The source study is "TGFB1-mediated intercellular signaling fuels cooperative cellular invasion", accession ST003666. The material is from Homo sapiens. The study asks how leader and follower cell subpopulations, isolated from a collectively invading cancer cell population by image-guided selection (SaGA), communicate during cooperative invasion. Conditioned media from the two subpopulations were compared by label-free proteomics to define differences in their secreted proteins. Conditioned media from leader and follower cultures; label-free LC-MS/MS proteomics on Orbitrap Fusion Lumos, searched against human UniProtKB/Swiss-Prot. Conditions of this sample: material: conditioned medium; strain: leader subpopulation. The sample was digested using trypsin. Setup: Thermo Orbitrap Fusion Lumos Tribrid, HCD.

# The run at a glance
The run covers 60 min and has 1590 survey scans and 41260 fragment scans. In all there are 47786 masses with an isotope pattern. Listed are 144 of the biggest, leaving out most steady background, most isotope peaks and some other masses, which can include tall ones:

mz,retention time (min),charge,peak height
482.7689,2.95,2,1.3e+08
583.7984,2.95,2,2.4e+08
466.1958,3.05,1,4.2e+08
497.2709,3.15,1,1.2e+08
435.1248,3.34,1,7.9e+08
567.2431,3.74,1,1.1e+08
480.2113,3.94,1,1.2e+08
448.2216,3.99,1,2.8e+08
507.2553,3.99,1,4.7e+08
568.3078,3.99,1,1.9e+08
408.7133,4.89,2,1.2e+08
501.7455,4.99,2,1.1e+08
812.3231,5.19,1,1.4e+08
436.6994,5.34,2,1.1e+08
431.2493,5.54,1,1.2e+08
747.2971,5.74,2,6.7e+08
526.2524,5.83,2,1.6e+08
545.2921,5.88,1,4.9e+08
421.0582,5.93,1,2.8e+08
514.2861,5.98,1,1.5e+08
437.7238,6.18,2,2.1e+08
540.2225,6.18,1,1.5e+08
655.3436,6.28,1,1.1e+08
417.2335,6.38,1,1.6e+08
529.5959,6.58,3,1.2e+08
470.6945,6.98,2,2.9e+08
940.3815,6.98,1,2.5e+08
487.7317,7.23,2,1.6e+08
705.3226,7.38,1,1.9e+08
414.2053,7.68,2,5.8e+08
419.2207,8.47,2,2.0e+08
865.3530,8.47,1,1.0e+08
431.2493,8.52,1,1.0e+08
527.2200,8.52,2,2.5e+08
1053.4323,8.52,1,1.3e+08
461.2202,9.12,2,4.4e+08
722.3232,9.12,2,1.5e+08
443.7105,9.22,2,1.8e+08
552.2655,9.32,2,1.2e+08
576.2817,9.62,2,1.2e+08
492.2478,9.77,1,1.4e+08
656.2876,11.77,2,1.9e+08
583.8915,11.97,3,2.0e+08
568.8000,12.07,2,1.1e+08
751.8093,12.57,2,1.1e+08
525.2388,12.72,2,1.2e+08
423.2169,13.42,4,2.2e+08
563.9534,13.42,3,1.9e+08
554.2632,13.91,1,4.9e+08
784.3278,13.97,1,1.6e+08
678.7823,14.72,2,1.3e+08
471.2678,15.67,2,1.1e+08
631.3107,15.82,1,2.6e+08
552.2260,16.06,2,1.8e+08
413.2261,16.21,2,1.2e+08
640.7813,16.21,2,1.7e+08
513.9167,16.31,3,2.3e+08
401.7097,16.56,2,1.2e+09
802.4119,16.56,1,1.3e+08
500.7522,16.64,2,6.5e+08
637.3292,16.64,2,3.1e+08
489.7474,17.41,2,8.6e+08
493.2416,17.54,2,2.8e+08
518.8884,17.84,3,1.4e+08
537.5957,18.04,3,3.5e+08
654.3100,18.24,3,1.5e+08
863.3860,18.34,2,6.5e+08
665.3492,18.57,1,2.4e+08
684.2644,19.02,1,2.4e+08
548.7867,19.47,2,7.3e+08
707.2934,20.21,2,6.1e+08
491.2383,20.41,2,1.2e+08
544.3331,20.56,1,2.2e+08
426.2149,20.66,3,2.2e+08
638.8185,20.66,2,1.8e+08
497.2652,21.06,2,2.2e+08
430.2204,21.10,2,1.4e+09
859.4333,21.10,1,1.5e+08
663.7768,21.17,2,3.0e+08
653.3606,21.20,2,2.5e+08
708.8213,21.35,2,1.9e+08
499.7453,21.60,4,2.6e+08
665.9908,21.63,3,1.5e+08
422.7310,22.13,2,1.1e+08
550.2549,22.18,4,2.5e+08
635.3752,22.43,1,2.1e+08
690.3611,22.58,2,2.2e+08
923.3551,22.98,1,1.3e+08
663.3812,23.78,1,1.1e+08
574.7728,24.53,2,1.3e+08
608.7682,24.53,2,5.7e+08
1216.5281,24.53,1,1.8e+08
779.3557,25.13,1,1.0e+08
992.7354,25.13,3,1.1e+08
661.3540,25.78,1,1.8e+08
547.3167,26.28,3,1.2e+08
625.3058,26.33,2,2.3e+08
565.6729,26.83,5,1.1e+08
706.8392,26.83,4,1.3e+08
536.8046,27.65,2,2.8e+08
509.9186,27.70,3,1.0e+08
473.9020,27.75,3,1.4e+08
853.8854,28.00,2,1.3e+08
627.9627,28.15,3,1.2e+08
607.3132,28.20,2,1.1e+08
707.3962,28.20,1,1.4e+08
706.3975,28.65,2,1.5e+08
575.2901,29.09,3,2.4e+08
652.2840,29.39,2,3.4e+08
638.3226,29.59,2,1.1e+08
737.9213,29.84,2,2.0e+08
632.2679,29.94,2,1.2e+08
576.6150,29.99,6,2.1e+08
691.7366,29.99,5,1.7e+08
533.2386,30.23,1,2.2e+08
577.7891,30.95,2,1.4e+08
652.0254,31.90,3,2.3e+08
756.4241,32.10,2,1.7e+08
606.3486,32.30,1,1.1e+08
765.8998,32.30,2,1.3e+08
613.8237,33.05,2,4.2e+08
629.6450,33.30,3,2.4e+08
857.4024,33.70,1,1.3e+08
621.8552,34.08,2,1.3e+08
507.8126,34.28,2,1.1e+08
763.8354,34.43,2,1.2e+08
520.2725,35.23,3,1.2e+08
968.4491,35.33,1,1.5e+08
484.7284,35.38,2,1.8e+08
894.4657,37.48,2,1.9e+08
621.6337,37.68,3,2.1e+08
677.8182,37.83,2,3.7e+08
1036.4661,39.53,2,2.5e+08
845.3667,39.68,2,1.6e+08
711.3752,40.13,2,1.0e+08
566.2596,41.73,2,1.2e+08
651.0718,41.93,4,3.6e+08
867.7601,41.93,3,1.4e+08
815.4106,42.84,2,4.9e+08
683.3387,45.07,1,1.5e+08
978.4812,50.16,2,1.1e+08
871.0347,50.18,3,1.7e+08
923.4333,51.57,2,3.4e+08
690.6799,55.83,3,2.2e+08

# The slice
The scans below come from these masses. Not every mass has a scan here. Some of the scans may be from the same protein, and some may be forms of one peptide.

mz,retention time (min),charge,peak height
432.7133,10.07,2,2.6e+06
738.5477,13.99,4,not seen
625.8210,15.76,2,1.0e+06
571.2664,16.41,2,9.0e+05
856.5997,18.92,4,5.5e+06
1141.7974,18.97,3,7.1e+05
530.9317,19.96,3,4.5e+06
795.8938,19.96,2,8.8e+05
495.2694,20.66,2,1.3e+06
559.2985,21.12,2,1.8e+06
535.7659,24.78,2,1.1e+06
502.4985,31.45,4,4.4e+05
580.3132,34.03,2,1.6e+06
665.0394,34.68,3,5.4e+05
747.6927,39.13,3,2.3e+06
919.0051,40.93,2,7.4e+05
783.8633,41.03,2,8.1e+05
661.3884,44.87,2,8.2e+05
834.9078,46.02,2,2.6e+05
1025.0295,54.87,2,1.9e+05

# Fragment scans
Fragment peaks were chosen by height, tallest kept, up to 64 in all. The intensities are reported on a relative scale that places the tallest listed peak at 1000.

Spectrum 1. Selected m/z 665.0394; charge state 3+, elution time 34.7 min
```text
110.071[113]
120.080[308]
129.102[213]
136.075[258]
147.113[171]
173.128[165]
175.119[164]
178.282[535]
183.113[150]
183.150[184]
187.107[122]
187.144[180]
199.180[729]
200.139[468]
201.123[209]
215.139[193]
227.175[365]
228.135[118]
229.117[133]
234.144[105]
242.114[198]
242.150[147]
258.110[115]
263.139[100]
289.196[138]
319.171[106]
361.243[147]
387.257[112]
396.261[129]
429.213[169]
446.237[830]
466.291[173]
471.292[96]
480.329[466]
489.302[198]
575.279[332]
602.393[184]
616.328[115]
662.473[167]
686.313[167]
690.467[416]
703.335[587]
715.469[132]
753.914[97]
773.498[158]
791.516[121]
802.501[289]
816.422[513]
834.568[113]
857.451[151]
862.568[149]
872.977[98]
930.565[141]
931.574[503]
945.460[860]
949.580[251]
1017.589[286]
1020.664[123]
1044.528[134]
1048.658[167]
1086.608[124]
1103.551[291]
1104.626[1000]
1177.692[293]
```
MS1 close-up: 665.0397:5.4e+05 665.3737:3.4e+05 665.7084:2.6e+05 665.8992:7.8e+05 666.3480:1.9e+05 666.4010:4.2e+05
ID: LRPIPITASVEIQEPSSR
Reliability: 99%
Source protein: Integrin alpha-6 (ITGA6, P23229)
Matched peaks:
* 175.119 = y1
* 187.107 = SV internal
* 187.144 = IT-CO internal
* 201.123 = VE-CO internal
* 215.139 = IT internal
* 229.117 = VE internal
* 242.150 = IQ internal
* 258.110 = QE internal
* 289.196 = b5++
* 387.257 = b7-H2O++
* 396.261 = b7++
* 429.213 = y4-NH3
* 446.237 = y4
* 466.291 = b9-H2O++
* 480.329 = b4
* 575.279 = y5
* 662.473 = a6
* 686.313 = y6-NH3
* 690.467 = b6
* 703.335 = y6
* 773.498 = b7-H2O
* 791.516 = b7
* 816.422 = y7
* 931.574 = b9-H2O
* 945.460 = y8
* 949.580 = b9
* 1020.664 = a10
* 1044.528 = y9
* 1048.658 = b10
* 1177.692 = b11

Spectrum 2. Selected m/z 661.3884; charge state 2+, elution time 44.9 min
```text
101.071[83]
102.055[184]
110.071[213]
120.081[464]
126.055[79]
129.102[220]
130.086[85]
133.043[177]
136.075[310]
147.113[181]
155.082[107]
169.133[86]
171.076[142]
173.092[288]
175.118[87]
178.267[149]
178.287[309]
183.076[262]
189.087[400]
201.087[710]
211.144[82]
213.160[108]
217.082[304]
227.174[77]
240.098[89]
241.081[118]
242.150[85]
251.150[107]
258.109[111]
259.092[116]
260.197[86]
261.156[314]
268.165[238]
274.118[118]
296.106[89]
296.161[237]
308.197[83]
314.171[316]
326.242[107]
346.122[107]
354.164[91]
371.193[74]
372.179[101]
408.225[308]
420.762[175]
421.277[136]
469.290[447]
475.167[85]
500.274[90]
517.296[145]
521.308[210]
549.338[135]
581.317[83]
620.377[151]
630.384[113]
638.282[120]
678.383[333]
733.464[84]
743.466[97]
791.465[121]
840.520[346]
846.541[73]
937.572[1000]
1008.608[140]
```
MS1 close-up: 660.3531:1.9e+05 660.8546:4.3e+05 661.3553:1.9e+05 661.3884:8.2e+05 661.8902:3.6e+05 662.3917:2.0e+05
ID: EAIAPPLLQELK
Reliability: 99%
Source protein: Fatty acid synthase (FASN, P49327)
Matched peaks:
* 101.071 = Imm-Q
* 102.055 = a1
* 129.102 = y1-H2O
* 130.086 = y1-NH3
* 147.113 = y1
* 173.092 = a2
* 183.076 = b2-H2O
* 201.087 = b2
* 211.144 = PL internal
* 227.174 = LL internal
* 240.098 = QE-H2O internal
* 242.150 = LQ internal
* 258.109 = QE internal
* 260.197 = y2
* 296.161 = b3-H2O
* 308.197 = PPL internal
* 314.171 = b3
* 371.193 = LQE internal
* 420.762 = y7++
* 469.290 = y8++
* 500.274 = y4-NH3
* 517.296 = y4
* 549.338 = PPLLQ internal
* 630.384 = y5
* 678.383 = PPLLQE internal
* 743.466 = y6
* 840.520 = y7
* 937.572 = y8
* 1008.608 = y9

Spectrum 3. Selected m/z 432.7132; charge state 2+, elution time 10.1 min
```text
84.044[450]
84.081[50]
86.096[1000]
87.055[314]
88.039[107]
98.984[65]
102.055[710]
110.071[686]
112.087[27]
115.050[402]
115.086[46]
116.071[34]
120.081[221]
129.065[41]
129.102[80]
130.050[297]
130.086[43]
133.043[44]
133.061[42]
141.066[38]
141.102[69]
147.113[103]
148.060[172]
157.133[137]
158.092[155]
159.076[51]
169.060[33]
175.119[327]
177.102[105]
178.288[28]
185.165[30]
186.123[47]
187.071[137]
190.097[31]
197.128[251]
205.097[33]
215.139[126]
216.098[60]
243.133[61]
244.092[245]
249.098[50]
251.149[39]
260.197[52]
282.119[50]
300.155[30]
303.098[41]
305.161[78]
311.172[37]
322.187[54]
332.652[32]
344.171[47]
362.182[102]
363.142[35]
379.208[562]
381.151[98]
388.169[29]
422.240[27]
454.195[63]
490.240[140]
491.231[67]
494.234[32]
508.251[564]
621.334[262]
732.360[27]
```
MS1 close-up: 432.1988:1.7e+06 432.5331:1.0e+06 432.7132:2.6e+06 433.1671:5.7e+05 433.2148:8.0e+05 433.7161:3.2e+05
ID: GGEIEGFR
Reliability: 99%
Source protein: Transforming growth factor beta-1 proprotein (TGFB1, P01137)
Matched peaks:
* 84.044 = Imm-E-H2O
* 86.096 = Imm-L/I
* 87.055 = a2
* 102.055 = Imm-E
* 112.087 = Imm-R-NH3
* 115.050 = b2
* 120.081 = Imm-F
* 158.092 = y1-NH3
* 159.076 = GE-CO internal
* 169.060 = GE-H2O internal
* 175.119 = y1
* 177.102 = GF-CO internal
* 187.071 = GE internal
* 205.097 = GF internal
* 215.139 = EI-CO internal
* 216.098 = a3
* 243.133 = EI internal
* 244.092 = b3
* 300.155 = GEI internal
* 305.161 = y2-NH3
* 311.172 = y5++
* 322.187 = y2
* 362.182 = y3-NH3
* 379.208 = y3
* 490.240 = y4-H2O
* 508.251 = y4
* 621.334 = y5
* 732.360 = y6-H2O

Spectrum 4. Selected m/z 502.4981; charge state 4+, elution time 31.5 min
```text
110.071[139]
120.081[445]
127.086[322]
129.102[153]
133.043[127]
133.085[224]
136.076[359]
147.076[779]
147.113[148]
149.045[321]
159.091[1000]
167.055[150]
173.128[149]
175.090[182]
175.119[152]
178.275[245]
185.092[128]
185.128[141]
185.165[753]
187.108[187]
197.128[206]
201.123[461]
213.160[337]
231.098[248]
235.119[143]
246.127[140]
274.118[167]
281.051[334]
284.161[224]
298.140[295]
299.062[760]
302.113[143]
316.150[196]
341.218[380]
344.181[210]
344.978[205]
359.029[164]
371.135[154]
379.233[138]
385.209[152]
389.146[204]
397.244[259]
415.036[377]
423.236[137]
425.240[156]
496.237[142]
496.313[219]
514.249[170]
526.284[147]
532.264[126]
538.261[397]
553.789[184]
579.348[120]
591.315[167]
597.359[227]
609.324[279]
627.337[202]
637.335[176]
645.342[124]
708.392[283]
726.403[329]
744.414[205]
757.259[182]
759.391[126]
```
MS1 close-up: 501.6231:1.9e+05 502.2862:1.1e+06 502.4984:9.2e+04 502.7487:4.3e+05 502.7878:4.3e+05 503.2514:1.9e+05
ID: none found

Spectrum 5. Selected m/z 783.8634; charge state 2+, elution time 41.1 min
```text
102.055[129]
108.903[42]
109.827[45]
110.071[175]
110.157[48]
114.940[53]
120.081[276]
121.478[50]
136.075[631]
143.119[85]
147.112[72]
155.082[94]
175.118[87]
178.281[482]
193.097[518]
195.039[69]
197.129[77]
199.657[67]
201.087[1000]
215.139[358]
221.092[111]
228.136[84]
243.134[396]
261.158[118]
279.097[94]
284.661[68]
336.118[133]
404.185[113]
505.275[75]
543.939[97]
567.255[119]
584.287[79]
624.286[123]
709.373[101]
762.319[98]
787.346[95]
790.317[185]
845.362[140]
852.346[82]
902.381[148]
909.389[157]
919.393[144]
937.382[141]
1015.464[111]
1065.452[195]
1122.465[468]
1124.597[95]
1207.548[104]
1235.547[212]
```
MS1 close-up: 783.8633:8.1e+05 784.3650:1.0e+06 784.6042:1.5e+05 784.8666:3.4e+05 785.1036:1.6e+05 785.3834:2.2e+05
ID: GYDYGPHFQGILEA
Reliability: 99%
Source protein: Fatty acid synthase (FASN, P49327)
Matched peaks:
* 102.055 = Imm-E
* 110.071 = Imm-H
* 120.081 = Imm-F
* 136.075 = Imm-Y
* 155.082 = GP internal
* 193.097 = a2
* 201.087 = y2-H2O
* 215.139 = LE-CO internal
* 221.092 = b2
* 243.134 = LE internal
* 279.097 = YD internal
* 336.118 = b3
* 762.319 = a7
* 790.317 = b7
* 909.389 = a8
* 937.382 = b8
* 1065.452 = b9
* 1122.465 = b10
* 1207.548 = a11
* 1235.547 = b11

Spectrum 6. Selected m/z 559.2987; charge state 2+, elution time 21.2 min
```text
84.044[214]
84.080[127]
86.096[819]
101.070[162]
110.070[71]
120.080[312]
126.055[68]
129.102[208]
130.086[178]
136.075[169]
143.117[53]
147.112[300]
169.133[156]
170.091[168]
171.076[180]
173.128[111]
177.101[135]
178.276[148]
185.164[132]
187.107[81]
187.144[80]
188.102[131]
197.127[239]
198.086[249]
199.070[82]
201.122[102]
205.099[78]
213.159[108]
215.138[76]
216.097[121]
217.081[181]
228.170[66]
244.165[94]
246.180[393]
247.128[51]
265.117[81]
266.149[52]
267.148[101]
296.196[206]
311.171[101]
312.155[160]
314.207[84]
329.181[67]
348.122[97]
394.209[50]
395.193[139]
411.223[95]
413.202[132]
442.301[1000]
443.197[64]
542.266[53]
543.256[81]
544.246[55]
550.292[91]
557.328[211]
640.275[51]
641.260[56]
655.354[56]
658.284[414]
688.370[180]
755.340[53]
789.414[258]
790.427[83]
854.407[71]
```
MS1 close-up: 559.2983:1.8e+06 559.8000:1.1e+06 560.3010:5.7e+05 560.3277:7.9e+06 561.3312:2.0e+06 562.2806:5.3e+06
ID: QSLTMDPVVK
Reliability: 99%
Source protein: Heat shock 70 kDa protein 4 (HSPA4, P34932)
Matched peaks:
* 84.044 = Imm-Q-NH3
* 84.080 = Imm-K-NH3
* 86.096 = Imm-L/I
* 101.070 = a1
* 129.102 = y1-H2O
* 130.086 = y1-NH3
* 147.112 = y1
* 169.133 = PV-CO internal
* 173.128 = SL-CO internal
* 187.144 = LT-CO internal
* 188.102 = a2
* 197.127 = PV internal
* 198.086 = b2-H2O
* 199.070 = b2-NH3
* 201.122 = SL internal
* 215.138 = LT internal
* 216.097 = b2
* 228.170 = y2-H2O
* 246.180 = y2
* 296.196 = PVV internal
* 311.171 = b3-H2O
* 312.155 = b3-NH3
* 329.181 = b3
* 348.122 = TMD internal
* 411.223 = DPVV internal
* 413.202 = b4-NH3
* 442.301 = y4
* 443.197 = MDPV internal
* 543.256 = b5-H2O
* 544.246 = b5-NH3
* 550.292 = parent-H2O++
* 557.328 = y5
* 658.284 = b6-H2O
* 688.370 = y6
* 755.340 = b7-H2O
* 789.414 = y7
* 854.407 = b8-H2O

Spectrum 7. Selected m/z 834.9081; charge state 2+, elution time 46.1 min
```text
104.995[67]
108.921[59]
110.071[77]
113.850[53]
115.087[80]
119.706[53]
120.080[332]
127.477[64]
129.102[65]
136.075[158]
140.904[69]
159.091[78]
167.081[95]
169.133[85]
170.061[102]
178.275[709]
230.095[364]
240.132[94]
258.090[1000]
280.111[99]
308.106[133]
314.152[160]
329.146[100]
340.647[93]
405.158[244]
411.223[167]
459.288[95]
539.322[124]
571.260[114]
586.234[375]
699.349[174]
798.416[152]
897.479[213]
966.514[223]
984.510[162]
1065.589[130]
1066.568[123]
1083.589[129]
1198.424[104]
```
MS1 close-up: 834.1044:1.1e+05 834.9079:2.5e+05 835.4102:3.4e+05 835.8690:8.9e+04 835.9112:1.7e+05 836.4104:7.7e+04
ID: KPVVDC(cam)VVSVPC(cam)FY
Reliability: 99%
Source protein: Heat shock 70 kDa protein 4 (HSPA4, P34932)
Matched peaks:
* 120.080 = Imm-F
* 136.075 = Imm-Y
* 329.146 = y2
* 405.158 = PC(cam)F internal
* 411.223 = PVVD internal
* 539.322 = b5
* 586.234 = y4
* 699.349 = b6
* 798.416 = b7
* 897.479 = b8
* 966.514 = b9-H2O
* 984.510 = b9
* 1065.589 = b10-H2O
* 1066.568 = b10-NH3
* 1083.589 = b10

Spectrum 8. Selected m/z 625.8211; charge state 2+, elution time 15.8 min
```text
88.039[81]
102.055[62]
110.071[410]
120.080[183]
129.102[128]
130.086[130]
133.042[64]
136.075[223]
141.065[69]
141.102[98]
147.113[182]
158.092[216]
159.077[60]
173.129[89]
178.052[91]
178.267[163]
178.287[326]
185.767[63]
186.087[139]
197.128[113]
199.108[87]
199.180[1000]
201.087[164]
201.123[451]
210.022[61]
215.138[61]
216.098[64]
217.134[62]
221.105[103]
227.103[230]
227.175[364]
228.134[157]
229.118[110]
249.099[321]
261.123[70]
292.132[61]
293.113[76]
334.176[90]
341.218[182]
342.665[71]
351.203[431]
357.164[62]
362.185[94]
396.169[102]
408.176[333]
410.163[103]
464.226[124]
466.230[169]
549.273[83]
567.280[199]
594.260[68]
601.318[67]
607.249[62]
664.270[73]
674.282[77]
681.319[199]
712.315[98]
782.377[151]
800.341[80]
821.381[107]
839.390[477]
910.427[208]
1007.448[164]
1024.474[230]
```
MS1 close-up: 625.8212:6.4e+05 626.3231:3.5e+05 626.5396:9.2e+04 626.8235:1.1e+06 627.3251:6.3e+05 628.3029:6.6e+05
ID: ILNAGTNTDGFK
Reliability: 99%
Source protein: Fatty acid synthase (FASN, P49327)
Matched peaks:
* 88.039 = Imm-D
* 120.080 = Imm-F
* 129.102 = y1-H2O
* 130.086 = y1-NH3
* 141.065 = GT-H2O internal
* 147.113 = y1
* 158.092 = NA-CO internal
* 159.077 = GT internal
* 186.087 = NA internal
* 199.180 = a2
* 216.098 = TN internal
* 227.175 = b2
* 228.134 = LN internal
* 334.176 = y3-NH3
* 341.218 = b3
* 351.203 = y3
* 466.230 = y4
* 549.273 = y5-H2O
* 567.280 = y5
* 681.319 = y6
* 782.377 = y7
* 821.381 = y8-H2O
* 839.390 = y8
* 910.427 = y9
* 1007.448 = y10-NH3
* 1024.474 = y10

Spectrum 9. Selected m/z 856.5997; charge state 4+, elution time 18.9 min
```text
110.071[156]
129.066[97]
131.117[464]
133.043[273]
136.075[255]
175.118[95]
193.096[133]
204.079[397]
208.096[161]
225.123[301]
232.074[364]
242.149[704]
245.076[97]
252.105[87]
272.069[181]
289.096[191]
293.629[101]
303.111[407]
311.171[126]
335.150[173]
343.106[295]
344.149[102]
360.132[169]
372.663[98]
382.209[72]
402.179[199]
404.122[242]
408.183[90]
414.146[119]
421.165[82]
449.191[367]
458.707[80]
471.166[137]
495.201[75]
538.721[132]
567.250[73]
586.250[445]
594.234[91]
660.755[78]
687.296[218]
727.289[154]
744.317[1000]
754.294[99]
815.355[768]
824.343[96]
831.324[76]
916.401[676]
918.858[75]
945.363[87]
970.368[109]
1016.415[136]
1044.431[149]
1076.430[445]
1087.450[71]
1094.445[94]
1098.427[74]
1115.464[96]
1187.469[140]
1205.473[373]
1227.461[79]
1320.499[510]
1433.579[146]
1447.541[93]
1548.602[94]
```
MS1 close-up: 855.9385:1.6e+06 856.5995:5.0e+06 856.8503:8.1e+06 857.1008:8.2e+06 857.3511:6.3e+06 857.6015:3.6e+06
ID: IQC(cam)AAGYEQSEHNVC(cam)QDIDEC(cam)TAGTHNC(cam)R
Reliability: 99%
Source protein: EGF-containing fibulin-like extracellular matrix protein 1 (EFEMP1, Q12805)
Matched peaks:
* 110.071 = Imm-H
* 129.066 = AG internal
* 133.043 = Imm-C(cam)
* 136.075 = Imm-Y
* 175.118 = y1
* 204.079 = C(cam)A-CO internal
* 225.123 = b2-NH3
* 232.074 = C(cam)A internal
* 242.149 = b2
* 245.076 = DE internal
* 289.096 = QC(cam) internal
* 293.629 = y4++
* 303.111 = C(cam)AA internal
* 335.150 = y2
* 344.149 = y5++
* 360.132 = QC(cam)A internal
* 372.663 = y6++
* 402.179 = b3
* 404.122 = C(cam)QD internal
* 408.183 = y7++
* 449.191 = y3
* 458.707 = y8++
* 538.721 = y9++
* 586.250 = y4
* 594.234 = y10-H2O++
* 660.755 = y11++
* 687.296 = y5
* 727.289 = y6-NH3
* 744.317 = y6
* 815.355 = y7
* 916.401 = y8
* 918.858 = y15++
* 1076.430 = y9
* 1187.469 = y10-H2O
* 1205.473 = y10
* 1320.499 = y11
* 1433.579 = y12
* 1548.602 = y13

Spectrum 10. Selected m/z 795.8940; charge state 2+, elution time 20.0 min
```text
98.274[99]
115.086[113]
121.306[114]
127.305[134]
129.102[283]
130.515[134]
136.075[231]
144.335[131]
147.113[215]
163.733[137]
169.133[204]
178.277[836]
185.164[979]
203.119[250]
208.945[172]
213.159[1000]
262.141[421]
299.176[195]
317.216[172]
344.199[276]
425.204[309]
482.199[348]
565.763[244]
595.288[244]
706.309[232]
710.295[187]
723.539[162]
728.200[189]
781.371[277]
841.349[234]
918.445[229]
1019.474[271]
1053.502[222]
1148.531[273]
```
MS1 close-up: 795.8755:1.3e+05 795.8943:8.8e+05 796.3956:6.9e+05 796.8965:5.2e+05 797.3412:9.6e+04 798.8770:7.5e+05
ID: VLMVETHNEIYDK
Reliability: 99%
Source protein: Transforming growth factor beta-1 proprotein (TGFB1, P01137)
Matched peaks:
* 129.102 = y1-H2O
* 136.075 = Imm-Y
* 147.113 = y1
* 185.164 = a2
* 213.159 = b2
* 262.141 = y2
* 344.199 = b3
* 425.204 = y3
* 482.199 = ETHN internal
* 565.763 = y9-H2O++
* 781.371 = y6
* 918.445 = y7
* 1019.474 = y8
* 1053.502 = b9
* 1148.531 = y9

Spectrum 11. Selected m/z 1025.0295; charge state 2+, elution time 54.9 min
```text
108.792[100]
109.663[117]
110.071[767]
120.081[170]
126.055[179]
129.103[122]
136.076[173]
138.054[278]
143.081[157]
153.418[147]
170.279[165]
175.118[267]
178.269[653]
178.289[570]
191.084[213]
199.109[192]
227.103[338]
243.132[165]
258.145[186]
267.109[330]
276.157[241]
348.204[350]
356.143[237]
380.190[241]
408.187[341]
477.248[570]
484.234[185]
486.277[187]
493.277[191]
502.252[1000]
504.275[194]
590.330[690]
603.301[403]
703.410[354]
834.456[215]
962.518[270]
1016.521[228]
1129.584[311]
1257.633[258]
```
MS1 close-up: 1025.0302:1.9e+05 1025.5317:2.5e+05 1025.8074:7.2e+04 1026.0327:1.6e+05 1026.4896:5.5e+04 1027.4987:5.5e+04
ID: PLHELIMQLLEETPEEK
Reliability: 99%
Source protein: Platelet-activating factor acetylhydrolase IB subunit alpha2 (PAFAH1B2, P68402)
Matched peaks:
* 110.071 = Imm-H
* 129.103 = y1-H2O
* 199.109 = TP internal
* 227.103 = PE internal
* 258.145 = y2-H2O
* 267.109 = HE internal
* 276.157 = y2
* 348.204 = b3
* 477.248 = b4
* 486.277 = LIMQ internal
* 493.277 = LHEL internal
* 502.252 = y4
* 590.330 = b5
* 603.301 = y5
* 703.410 = b6
* 834.456 = b7
* 962.518 = b8
* 1016.521 = parent-NH3++

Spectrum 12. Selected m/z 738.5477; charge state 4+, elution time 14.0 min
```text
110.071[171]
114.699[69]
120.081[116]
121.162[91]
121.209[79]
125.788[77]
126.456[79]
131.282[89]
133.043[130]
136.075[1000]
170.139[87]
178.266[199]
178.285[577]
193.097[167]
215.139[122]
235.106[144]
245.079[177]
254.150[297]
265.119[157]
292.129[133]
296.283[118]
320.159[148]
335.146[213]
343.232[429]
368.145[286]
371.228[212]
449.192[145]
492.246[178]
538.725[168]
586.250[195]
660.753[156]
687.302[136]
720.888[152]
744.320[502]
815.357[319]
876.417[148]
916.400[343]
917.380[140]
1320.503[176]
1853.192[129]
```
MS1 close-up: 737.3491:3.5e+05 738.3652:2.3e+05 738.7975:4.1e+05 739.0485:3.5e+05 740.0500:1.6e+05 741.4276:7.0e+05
Compared with scan 9, this peptide measures about 472.21 Da lighter. Recurring here: that scan's y4, y5, y6, y7, y8, y9++, y11 and y11++.
ID: AGYEQSEHNVC(cam)QDIDEC(cam)TAGTHNC(cam)R
Reliability: 90%
Source protein: EGF-containing fibulin-like extracellular matrix protein 1 (EFEMP1, Q12805)
Matched peaks:
* 110.071 = Imm-H
* 133.043 = Imm-C(cam)
* 136.075 = Imm-Y
* 245.079 = DE internal
* 292.129 = b3
* 335.146 = y2
* 449.192 = y3
* 538.725 = y9++
* 586.250 = y4
* 660.753 = y11++
* 687.302 = y5
* 744.320 = y6
* 815.357 = y7
* 916.400 = y8
* 1320.503 = y11

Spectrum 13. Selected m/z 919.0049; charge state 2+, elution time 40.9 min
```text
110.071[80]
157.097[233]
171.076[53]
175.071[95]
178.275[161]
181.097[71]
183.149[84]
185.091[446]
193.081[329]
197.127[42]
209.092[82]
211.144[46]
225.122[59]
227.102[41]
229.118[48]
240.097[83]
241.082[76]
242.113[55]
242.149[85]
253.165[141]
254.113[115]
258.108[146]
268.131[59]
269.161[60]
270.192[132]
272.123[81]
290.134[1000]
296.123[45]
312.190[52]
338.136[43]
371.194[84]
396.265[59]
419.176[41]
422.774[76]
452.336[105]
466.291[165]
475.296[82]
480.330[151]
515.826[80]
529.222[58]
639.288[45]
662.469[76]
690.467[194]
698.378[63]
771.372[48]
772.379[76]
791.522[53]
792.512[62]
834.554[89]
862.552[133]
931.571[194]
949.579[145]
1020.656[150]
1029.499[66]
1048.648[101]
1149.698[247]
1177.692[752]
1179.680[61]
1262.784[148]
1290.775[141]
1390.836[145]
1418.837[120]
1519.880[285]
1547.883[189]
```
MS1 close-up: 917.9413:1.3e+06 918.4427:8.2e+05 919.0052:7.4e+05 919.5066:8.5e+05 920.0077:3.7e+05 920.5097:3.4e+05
Compared with scan 1, this peptide measures about 156.10 Da lighter. Recurring here: scan 1's b4, b6, b7, b9, b10 and b11. Shifted by that mass: that scan's y4 to 290.134 (y3 here), y5 to 419.176 (y4 here).
ID: LRPIPITASVEIQEPSS
Reliability: 99%
Source protein: Integrin alpha-6 (ITGA6, P23229)
Matched peaks:
* 157.097 = PS-CO internal
* 175.071 = y2-H2O
* 183.149 = PI-CO internal
* 185.091 = PS internal
* 193.081 = y2
* 209.092 = EP-H2O internal
* 211.144 = PI internal
* 227.102 = EP internal
* 229.118 = VE internal
* 240.097 = QE-H2O internal
* 242.149 = IQ internal
* 253.165 = b2-NH3
* 258.108 = QE internal
* 270.192 = b2
* 272.123 = y3-H2O
* 290.134 = y3
* 312.190 = PIT internal
* 371.194 = EIQ internal
* 419.176 = y4
* 422.774 = b8-H2O++
* 452.336 = a4
* 466.291 = b9-H2O++
* 475.296 = b9++
* 480.330 = b4
* 515.826 = b10-H2O++
* 529.222 = y5-H2O
* 662.469 = a6
* 690.467 = b6
* 791.522 = b7
* 834.554 = a8
* 862.552 = b8
* 931.571 = b9-H2O
* 949.579 = b9
* 1020.656 = a10
* 1048.648 = b10
* 1149.698 = a11
* 1177.692 = b11
* 1262.784 = a12
* 1290.775 = b12
* 1390.836 = a13
* 1418.837 = b13
* 1519.880 = a14
* 1547.883 = b14

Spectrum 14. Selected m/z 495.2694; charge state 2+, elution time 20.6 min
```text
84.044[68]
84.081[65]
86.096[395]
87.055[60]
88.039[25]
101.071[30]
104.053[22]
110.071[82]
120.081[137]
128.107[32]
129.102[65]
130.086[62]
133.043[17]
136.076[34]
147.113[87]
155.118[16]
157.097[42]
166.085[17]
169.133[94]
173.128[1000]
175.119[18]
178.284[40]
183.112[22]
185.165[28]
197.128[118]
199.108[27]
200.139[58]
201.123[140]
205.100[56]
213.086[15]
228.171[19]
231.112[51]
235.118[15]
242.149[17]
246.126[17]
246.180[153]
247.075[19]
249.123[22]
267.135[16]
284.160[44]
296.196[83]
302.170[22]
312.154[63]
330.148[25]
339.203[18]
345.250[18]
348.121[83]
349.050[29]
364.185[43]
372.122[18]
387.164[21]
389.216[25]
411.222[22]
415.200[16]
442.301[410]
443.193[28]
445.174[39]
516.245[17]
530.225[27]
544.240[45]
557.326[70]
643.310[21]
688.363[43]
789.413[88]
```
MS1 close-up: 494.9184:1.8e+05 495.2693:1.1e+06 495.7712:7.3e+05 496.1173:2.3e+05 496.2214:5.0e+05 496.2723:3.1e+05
Relative to scan 6, the neutral mass is about 128.06 Da lighter. The peaks in common include scan 6's y1, y2, y4, y5, y6 and y7. Shifted by that mass: that scan's b3 to 201.123 (b2 here).
ID: SLTMDPVVK
Reliability: 99%
Source protein: Heat shock 70 kDa protein 4 (HSPA4, P34932)
Matched peaks:
* 84.081 = Imm-K-NH3
* 86.096 = Imm-L/I
* 88.039 = Imm-D
* 104.053 = Imm-M
* 129.102 = y1-H2O
* 130.086 = y1-NH3
* 147.113 = y1
* 169.133 = PV-CO internal
* 173.128 = a2
* 183.112 = b2-H2O
* 197.128 = PV internal
* 201.123 = b2
* 213.086 = DP internal
* 228.171 = y2-H2O
* 246.180 = y2
* 247.075 = MD internal
* 284.160 = b3-H2O
* 296.196 = PVV internal
* 302.170 = b3
* 312.154 = DPV internal
* 345.250 = y3
* 348.121 = TMD internal
* 411.222 = DPVV internal
* 415.200 = b4-H2O
* 442.301 = y4
* 443.193 = MDPV internal
* 445.174 = TMDP internal
* 530.225 = b5-H2O
* 557.326 = y5
* 688.363 = y6
* 789.413 = y7

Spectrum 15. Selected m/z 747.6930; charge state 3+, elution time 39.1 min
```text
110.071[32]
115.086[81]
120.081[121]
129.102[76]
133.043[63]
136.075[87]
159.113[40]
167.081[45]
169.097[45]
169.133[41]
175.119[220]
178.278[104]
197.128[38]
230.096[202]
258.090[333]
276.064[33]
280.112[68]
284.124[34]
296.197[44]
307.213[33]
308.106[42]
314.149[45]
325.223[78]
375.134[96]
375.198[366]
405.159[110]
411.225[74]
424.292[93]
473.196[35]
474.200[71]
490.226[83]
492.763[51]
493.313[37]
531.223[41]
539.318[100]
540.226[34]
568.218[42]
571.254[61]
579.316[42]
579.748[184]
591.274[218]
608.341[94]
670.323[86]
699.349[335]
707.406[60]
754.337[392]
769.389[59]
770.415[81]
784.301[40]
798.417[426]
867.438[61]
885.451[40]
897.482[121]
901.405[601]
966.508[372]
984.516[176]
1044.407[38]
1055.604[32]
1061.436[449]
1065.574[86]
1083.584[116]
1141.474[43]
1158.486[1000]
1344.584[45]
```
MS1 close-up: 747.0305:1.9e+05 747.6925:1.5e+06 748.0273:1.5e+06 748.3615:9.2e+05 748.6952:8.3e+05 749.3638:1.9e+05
Relative to scan 7, the neutral mass is about 572.26 Da heavier. The peaks in common include that scan's b5, b6, b7, b8, b9 and b10. Shifted by that mass: scan 7's y2 to 901.405 (y7 here), y4 to 1158.486 (y9 here).
ID: KPVVDC(cam)VVSVPC(cam)FYTDAER
Reliability: 99%
Source protein: Heat shock 70 kDa protein 4 (HSPA4, P34932)
Matched peaks:
* 120.081 = Imm-F
* 133.043 = Imm-C(cam)
* 136.075 = Imm-Y
* 169.133 = PV-CO internal
* 175.119 = y1
* 197.128 = PV internal
* 230.096 = PC(cam)-CO internal
* 258.090 = PC(cam) internal
* 276.064 = DC(cam) internal
* 280.112 = C(cam)F-CO internal
* 296.197 = PVV internal
* 307.213 = b3-H2O
* 308.106 = C(cam)F internal
* 325.223 = b3
* 375.134 = VDC(cam) internal
* 375.198 = y3
* 405.159 = PC(cam)F internal
* 411.225 = PVVD internal
* 424.292 = b4
* 473.196 = y4-NH3
* 474.200 = VVDC(cam) internal
* 490.226 = y4
* 492.763 = b9++
* 531.223 = y8++
* 539.318 = b5
* 568.218 = PC(cam)FY internal
* 571.254 = PVVDC(cam) internal
* 579.748 = y9++
* 591.274 = y5
* 670.323 = PVVDC(cam)V internal
* 699.349 = b6
* 754.337 = y6
* 784.301 = PC(cam)FYTD internal
* 798.417 = b7
* 897.482 = b8
* 901.405 = y7
* 966.508 = b9-H2O
* 984.516 = b9
* 1044.407 = y8-NH3
* 1061.436 = y8
* 1065.574 = b10-H2O
* 1083.584 = b10
* 1158.486 = y9
* 1344.584 = y11

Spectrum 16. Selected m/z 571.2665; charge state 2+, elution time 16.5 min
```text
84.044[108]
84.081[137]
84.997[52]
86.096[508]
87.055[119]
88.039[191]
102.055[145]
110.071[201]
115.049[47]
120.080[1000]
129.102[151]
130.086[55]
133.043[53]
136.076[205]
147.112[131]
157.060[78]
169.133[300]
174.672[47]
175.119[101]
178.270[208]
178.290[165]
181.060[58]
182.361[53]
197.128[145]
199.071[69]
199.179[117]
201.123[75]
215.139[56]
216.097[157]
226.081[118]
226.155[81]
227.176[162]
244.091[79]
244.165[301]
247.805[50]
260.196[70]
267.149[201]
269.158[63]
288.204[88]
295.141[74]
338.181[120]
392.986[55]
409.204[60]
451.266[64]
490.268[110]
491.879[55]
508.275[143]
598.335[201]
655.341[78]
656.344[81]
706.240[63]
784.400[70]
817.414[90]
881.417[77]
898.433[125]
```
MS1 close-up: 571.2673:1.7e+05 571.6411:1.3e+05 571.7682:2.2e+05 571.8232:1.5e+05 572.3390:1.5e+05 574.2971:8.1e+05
ID: NENGEFYLR
Reliability: 99%
Source protein: EGF-containing fibulin-like extracellular matrix protein 1 (EFEMP1, Q12805)
Matched peaks:
* 84.044 = Imm-E-H2O
* 86.096 = Imm-L/I
* 87.055 = a1
* 102.055 = Imm-E
* 120.080 = Imm-F
* 136.076 = Imm-Y
* 175.119 = y1
* 216.097 = a2
* 226.081 = b2-H2O
* 244.091 = b2
* 288.204 = y2
* 451.266 = y3
* 598.335 = y4
* 784.400 = y6
* 881.417 = y7-NH3
* 898.433 = y7

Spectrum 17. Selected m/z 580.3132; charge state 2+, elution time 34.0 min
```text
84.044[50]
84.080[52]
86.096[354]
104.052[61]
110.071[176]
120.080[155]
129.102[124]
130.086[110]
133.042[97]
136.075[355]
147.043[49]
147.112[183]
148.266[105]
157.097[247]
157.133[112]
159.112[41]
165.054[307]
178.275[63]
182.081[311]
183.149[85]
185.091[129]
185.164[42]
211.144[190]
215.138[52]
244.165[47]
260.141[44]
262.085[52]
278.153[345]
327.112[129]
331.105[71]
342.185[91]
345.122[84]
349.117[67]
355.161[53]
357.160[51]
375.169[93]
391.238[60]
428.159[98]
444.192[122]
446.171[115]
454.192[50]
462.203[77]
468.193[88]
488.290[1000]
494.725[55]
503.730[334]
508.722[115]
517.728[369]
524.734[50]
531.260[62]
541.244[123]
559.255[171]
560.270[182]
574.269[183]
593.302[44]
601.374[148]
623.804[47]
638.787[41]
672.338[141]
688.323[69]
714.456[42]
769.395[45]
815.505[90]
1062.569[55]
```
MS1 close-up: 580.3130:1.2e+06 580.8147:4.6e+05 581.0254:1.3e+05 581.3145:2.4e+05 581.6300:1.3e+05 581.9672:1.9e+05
ID: PSC(cam)TIIPLMK
Reliability: 99%
Source protein: Fatty acid synthase (FASN, P49327)
Matched peaks:
* 84.080 = Imm-K-NH3
* 86.096 = Imm-L/I
* 104.052 = Imm-M
* 129.102 = y1-H2O
* 130.086 = y1-NH3
* 133.042 = Imm-C(cam)
* 147.112 = y1
* 157.097 = a2
* 183.149 = IP-CO internal
* 185.091 = b2
* 211.144 = IP internal
* 215.138 = TI internal
* 260.141 = y2-H2O
* 262.085 = C(cam)T internal
* 278.153 = y2
* 327.112 = b3-H2O
* 331.105 = SC(cam)T-H2O internal
* 342.185 = PLM internal
* 345.122 = b3
* 349.117 = SC(cam)T internal
* 357.160 = C(cam)TI-H2O internal
* 375.169 = C(cam)TI internal
* 391.238 = y3
* 428.159 = b4-H2O
* 446.171 = b4
* 462.203 = SC(cam)TI internal
* 488.290 = y4
* 531.260 = a5
* 541.244 = b5-H2O
* 559.255 = b5
* 601.374 = y5
* 672.338 = b6
* 714.456 = y6
* 769.395 = b7
* 815.505 = y7
* 1062.569 = y9

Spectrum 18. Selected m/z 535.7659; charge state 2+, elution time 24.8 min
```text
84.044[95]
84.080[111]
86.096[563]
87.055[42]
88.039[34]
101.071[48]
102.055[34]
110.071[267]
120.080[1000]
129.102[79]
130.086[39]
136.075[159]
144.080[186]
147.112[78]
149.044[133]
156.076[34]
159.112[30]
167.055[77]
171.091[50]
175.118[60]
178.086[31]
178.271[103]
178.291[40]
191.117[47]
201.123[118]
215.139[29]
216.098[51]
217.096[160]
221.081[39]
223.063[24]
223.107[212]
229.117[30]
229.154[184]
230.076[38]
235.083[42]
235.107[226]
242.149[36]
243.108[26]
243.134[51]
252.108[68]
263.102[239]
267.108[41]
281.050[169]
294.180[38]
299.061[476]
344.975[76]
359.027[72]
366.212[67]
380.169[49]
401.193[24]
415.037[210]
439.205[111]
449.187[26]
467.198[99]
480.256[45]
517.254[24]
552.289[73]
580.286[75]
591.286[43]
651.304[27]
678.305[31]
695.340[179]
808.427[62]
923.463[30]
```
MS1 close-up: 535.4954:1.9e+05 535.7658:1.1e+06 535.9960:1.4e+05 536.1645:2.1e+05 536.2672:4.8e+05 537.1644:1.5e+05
ID: FDLSQNHPL
Reliability: 99%
Source protein: Fatty acid synthase (FASN, P49327)
Matched peaks:
* 84.044 = Imm-Q-NH3
* 86.096 = Imm-L/I
* 87.055 = Imm-N
* 88.039 = Imm-D
* 101.071 = Imm-Q
* 110.071 = Imm-H
* 120.080 = Imm-F
* 201.123 = LS internal
* 216.098 = SQ internal
* 229.117 = DL internal
* 229.154 = y2
* 235.107 = a2
* 243.108 = QN internal
* 252.108 = NH internal
* 263.102 = b2
* 366.212 = y3
* 380.169 = QNH internal
* 467.198 = SQNH internal
* 480.256 = y4
* 591.286 = b5
* 695.340 = y6
* 808.427 = y7
* 923.463 = y8

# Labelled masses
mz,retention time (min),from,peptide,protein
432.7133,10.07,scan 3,GGEIEGFR,TGFB1
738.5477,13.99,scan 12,AGYEQSEHNVC(cam)QDIDEC(cam)TAGTHNC(cam)R,EFEMP1
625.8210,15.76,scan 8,ILNAGTNTDGFK,FASN
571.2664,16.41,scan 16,NENGEFYLR,EFEMP1
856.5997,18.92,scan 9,IQC(cam)AAGYEQSEHNVC(cam)QDIDEC(cam)TAGTHNC(cam)R,EFEMP1
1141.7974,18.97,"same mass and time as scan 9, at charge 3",IQC(cam)AAGYEQSEHNVC(cam)QDIDEC(cam)TAGTHNC(cam)R,EFEMP1
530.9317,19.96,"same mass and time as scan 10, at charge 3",VLMVETHNEIYDK,TGFB1
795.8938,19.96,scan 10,VLMVETHNEIYDK,TGFB1
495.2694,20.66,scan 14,SLTMDPVVK,HSPA4
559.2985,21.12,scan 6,QSLTMDPVVK,HSPA4
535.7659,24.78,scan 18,FDLSQNHPL,FASN
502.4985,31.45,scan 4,unlabelled,-
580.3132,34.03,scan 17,PSC(cam)TIIPLMK,FASN
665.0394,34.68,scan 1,LRPIPITASVEIQEPSSR,ITGA6
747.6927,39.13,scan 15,KPVVDC(cam)VVSVPC(cam)FYTDAER,HSPA4
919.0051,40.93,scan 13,LRPIPITASVEIQEPSS,ITGA6
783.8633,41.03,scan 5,GYDYGPHFQGILEA,FASN
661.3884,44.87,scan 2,EAIAPPLLQELK,FASN
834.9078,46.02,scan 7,KPVVDC(cam)VVSVPC(cam)FY,HSPA4
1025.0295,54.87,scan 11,PLHELIMQLLEETPEEK,PAFAH1B2

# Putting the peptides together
- Scans 1 and 13: 2 peptides of Integrin alpha-6 (ITGA6, P23229). These scans cover residues 616-633 of its 1130 residues.
- Scans 2, 5, 8, 17 and 18: 5 peptides of Fatty acid synthase (FASN, P49327). These scans cover residues 246-257, 688-699, 777-786, 998-1011 and 1772-1780 of its 2511 residues.
- Scans 3 and 10: 2 peptides of Transforming growth factor beta-1 proprotein (TGFB1, P01137). These scans cover residues 111-123 and 211-218 of its 390 residues.
- Scans 6, 7, 14 and 15: 4 peptides of Heat shock 70 kDa protein 4 (HSPA4, P34932). These scans cover residues 135-153 and 755-764 of its 840 residues.
- Scans 9, 12 and 16: 3 peptides of EGF-containing fibulin-like extracellular matrix protein 1 (EFEMP1, Q12805). These scans cover residues 157-185 and 432-440 of its 493 residues.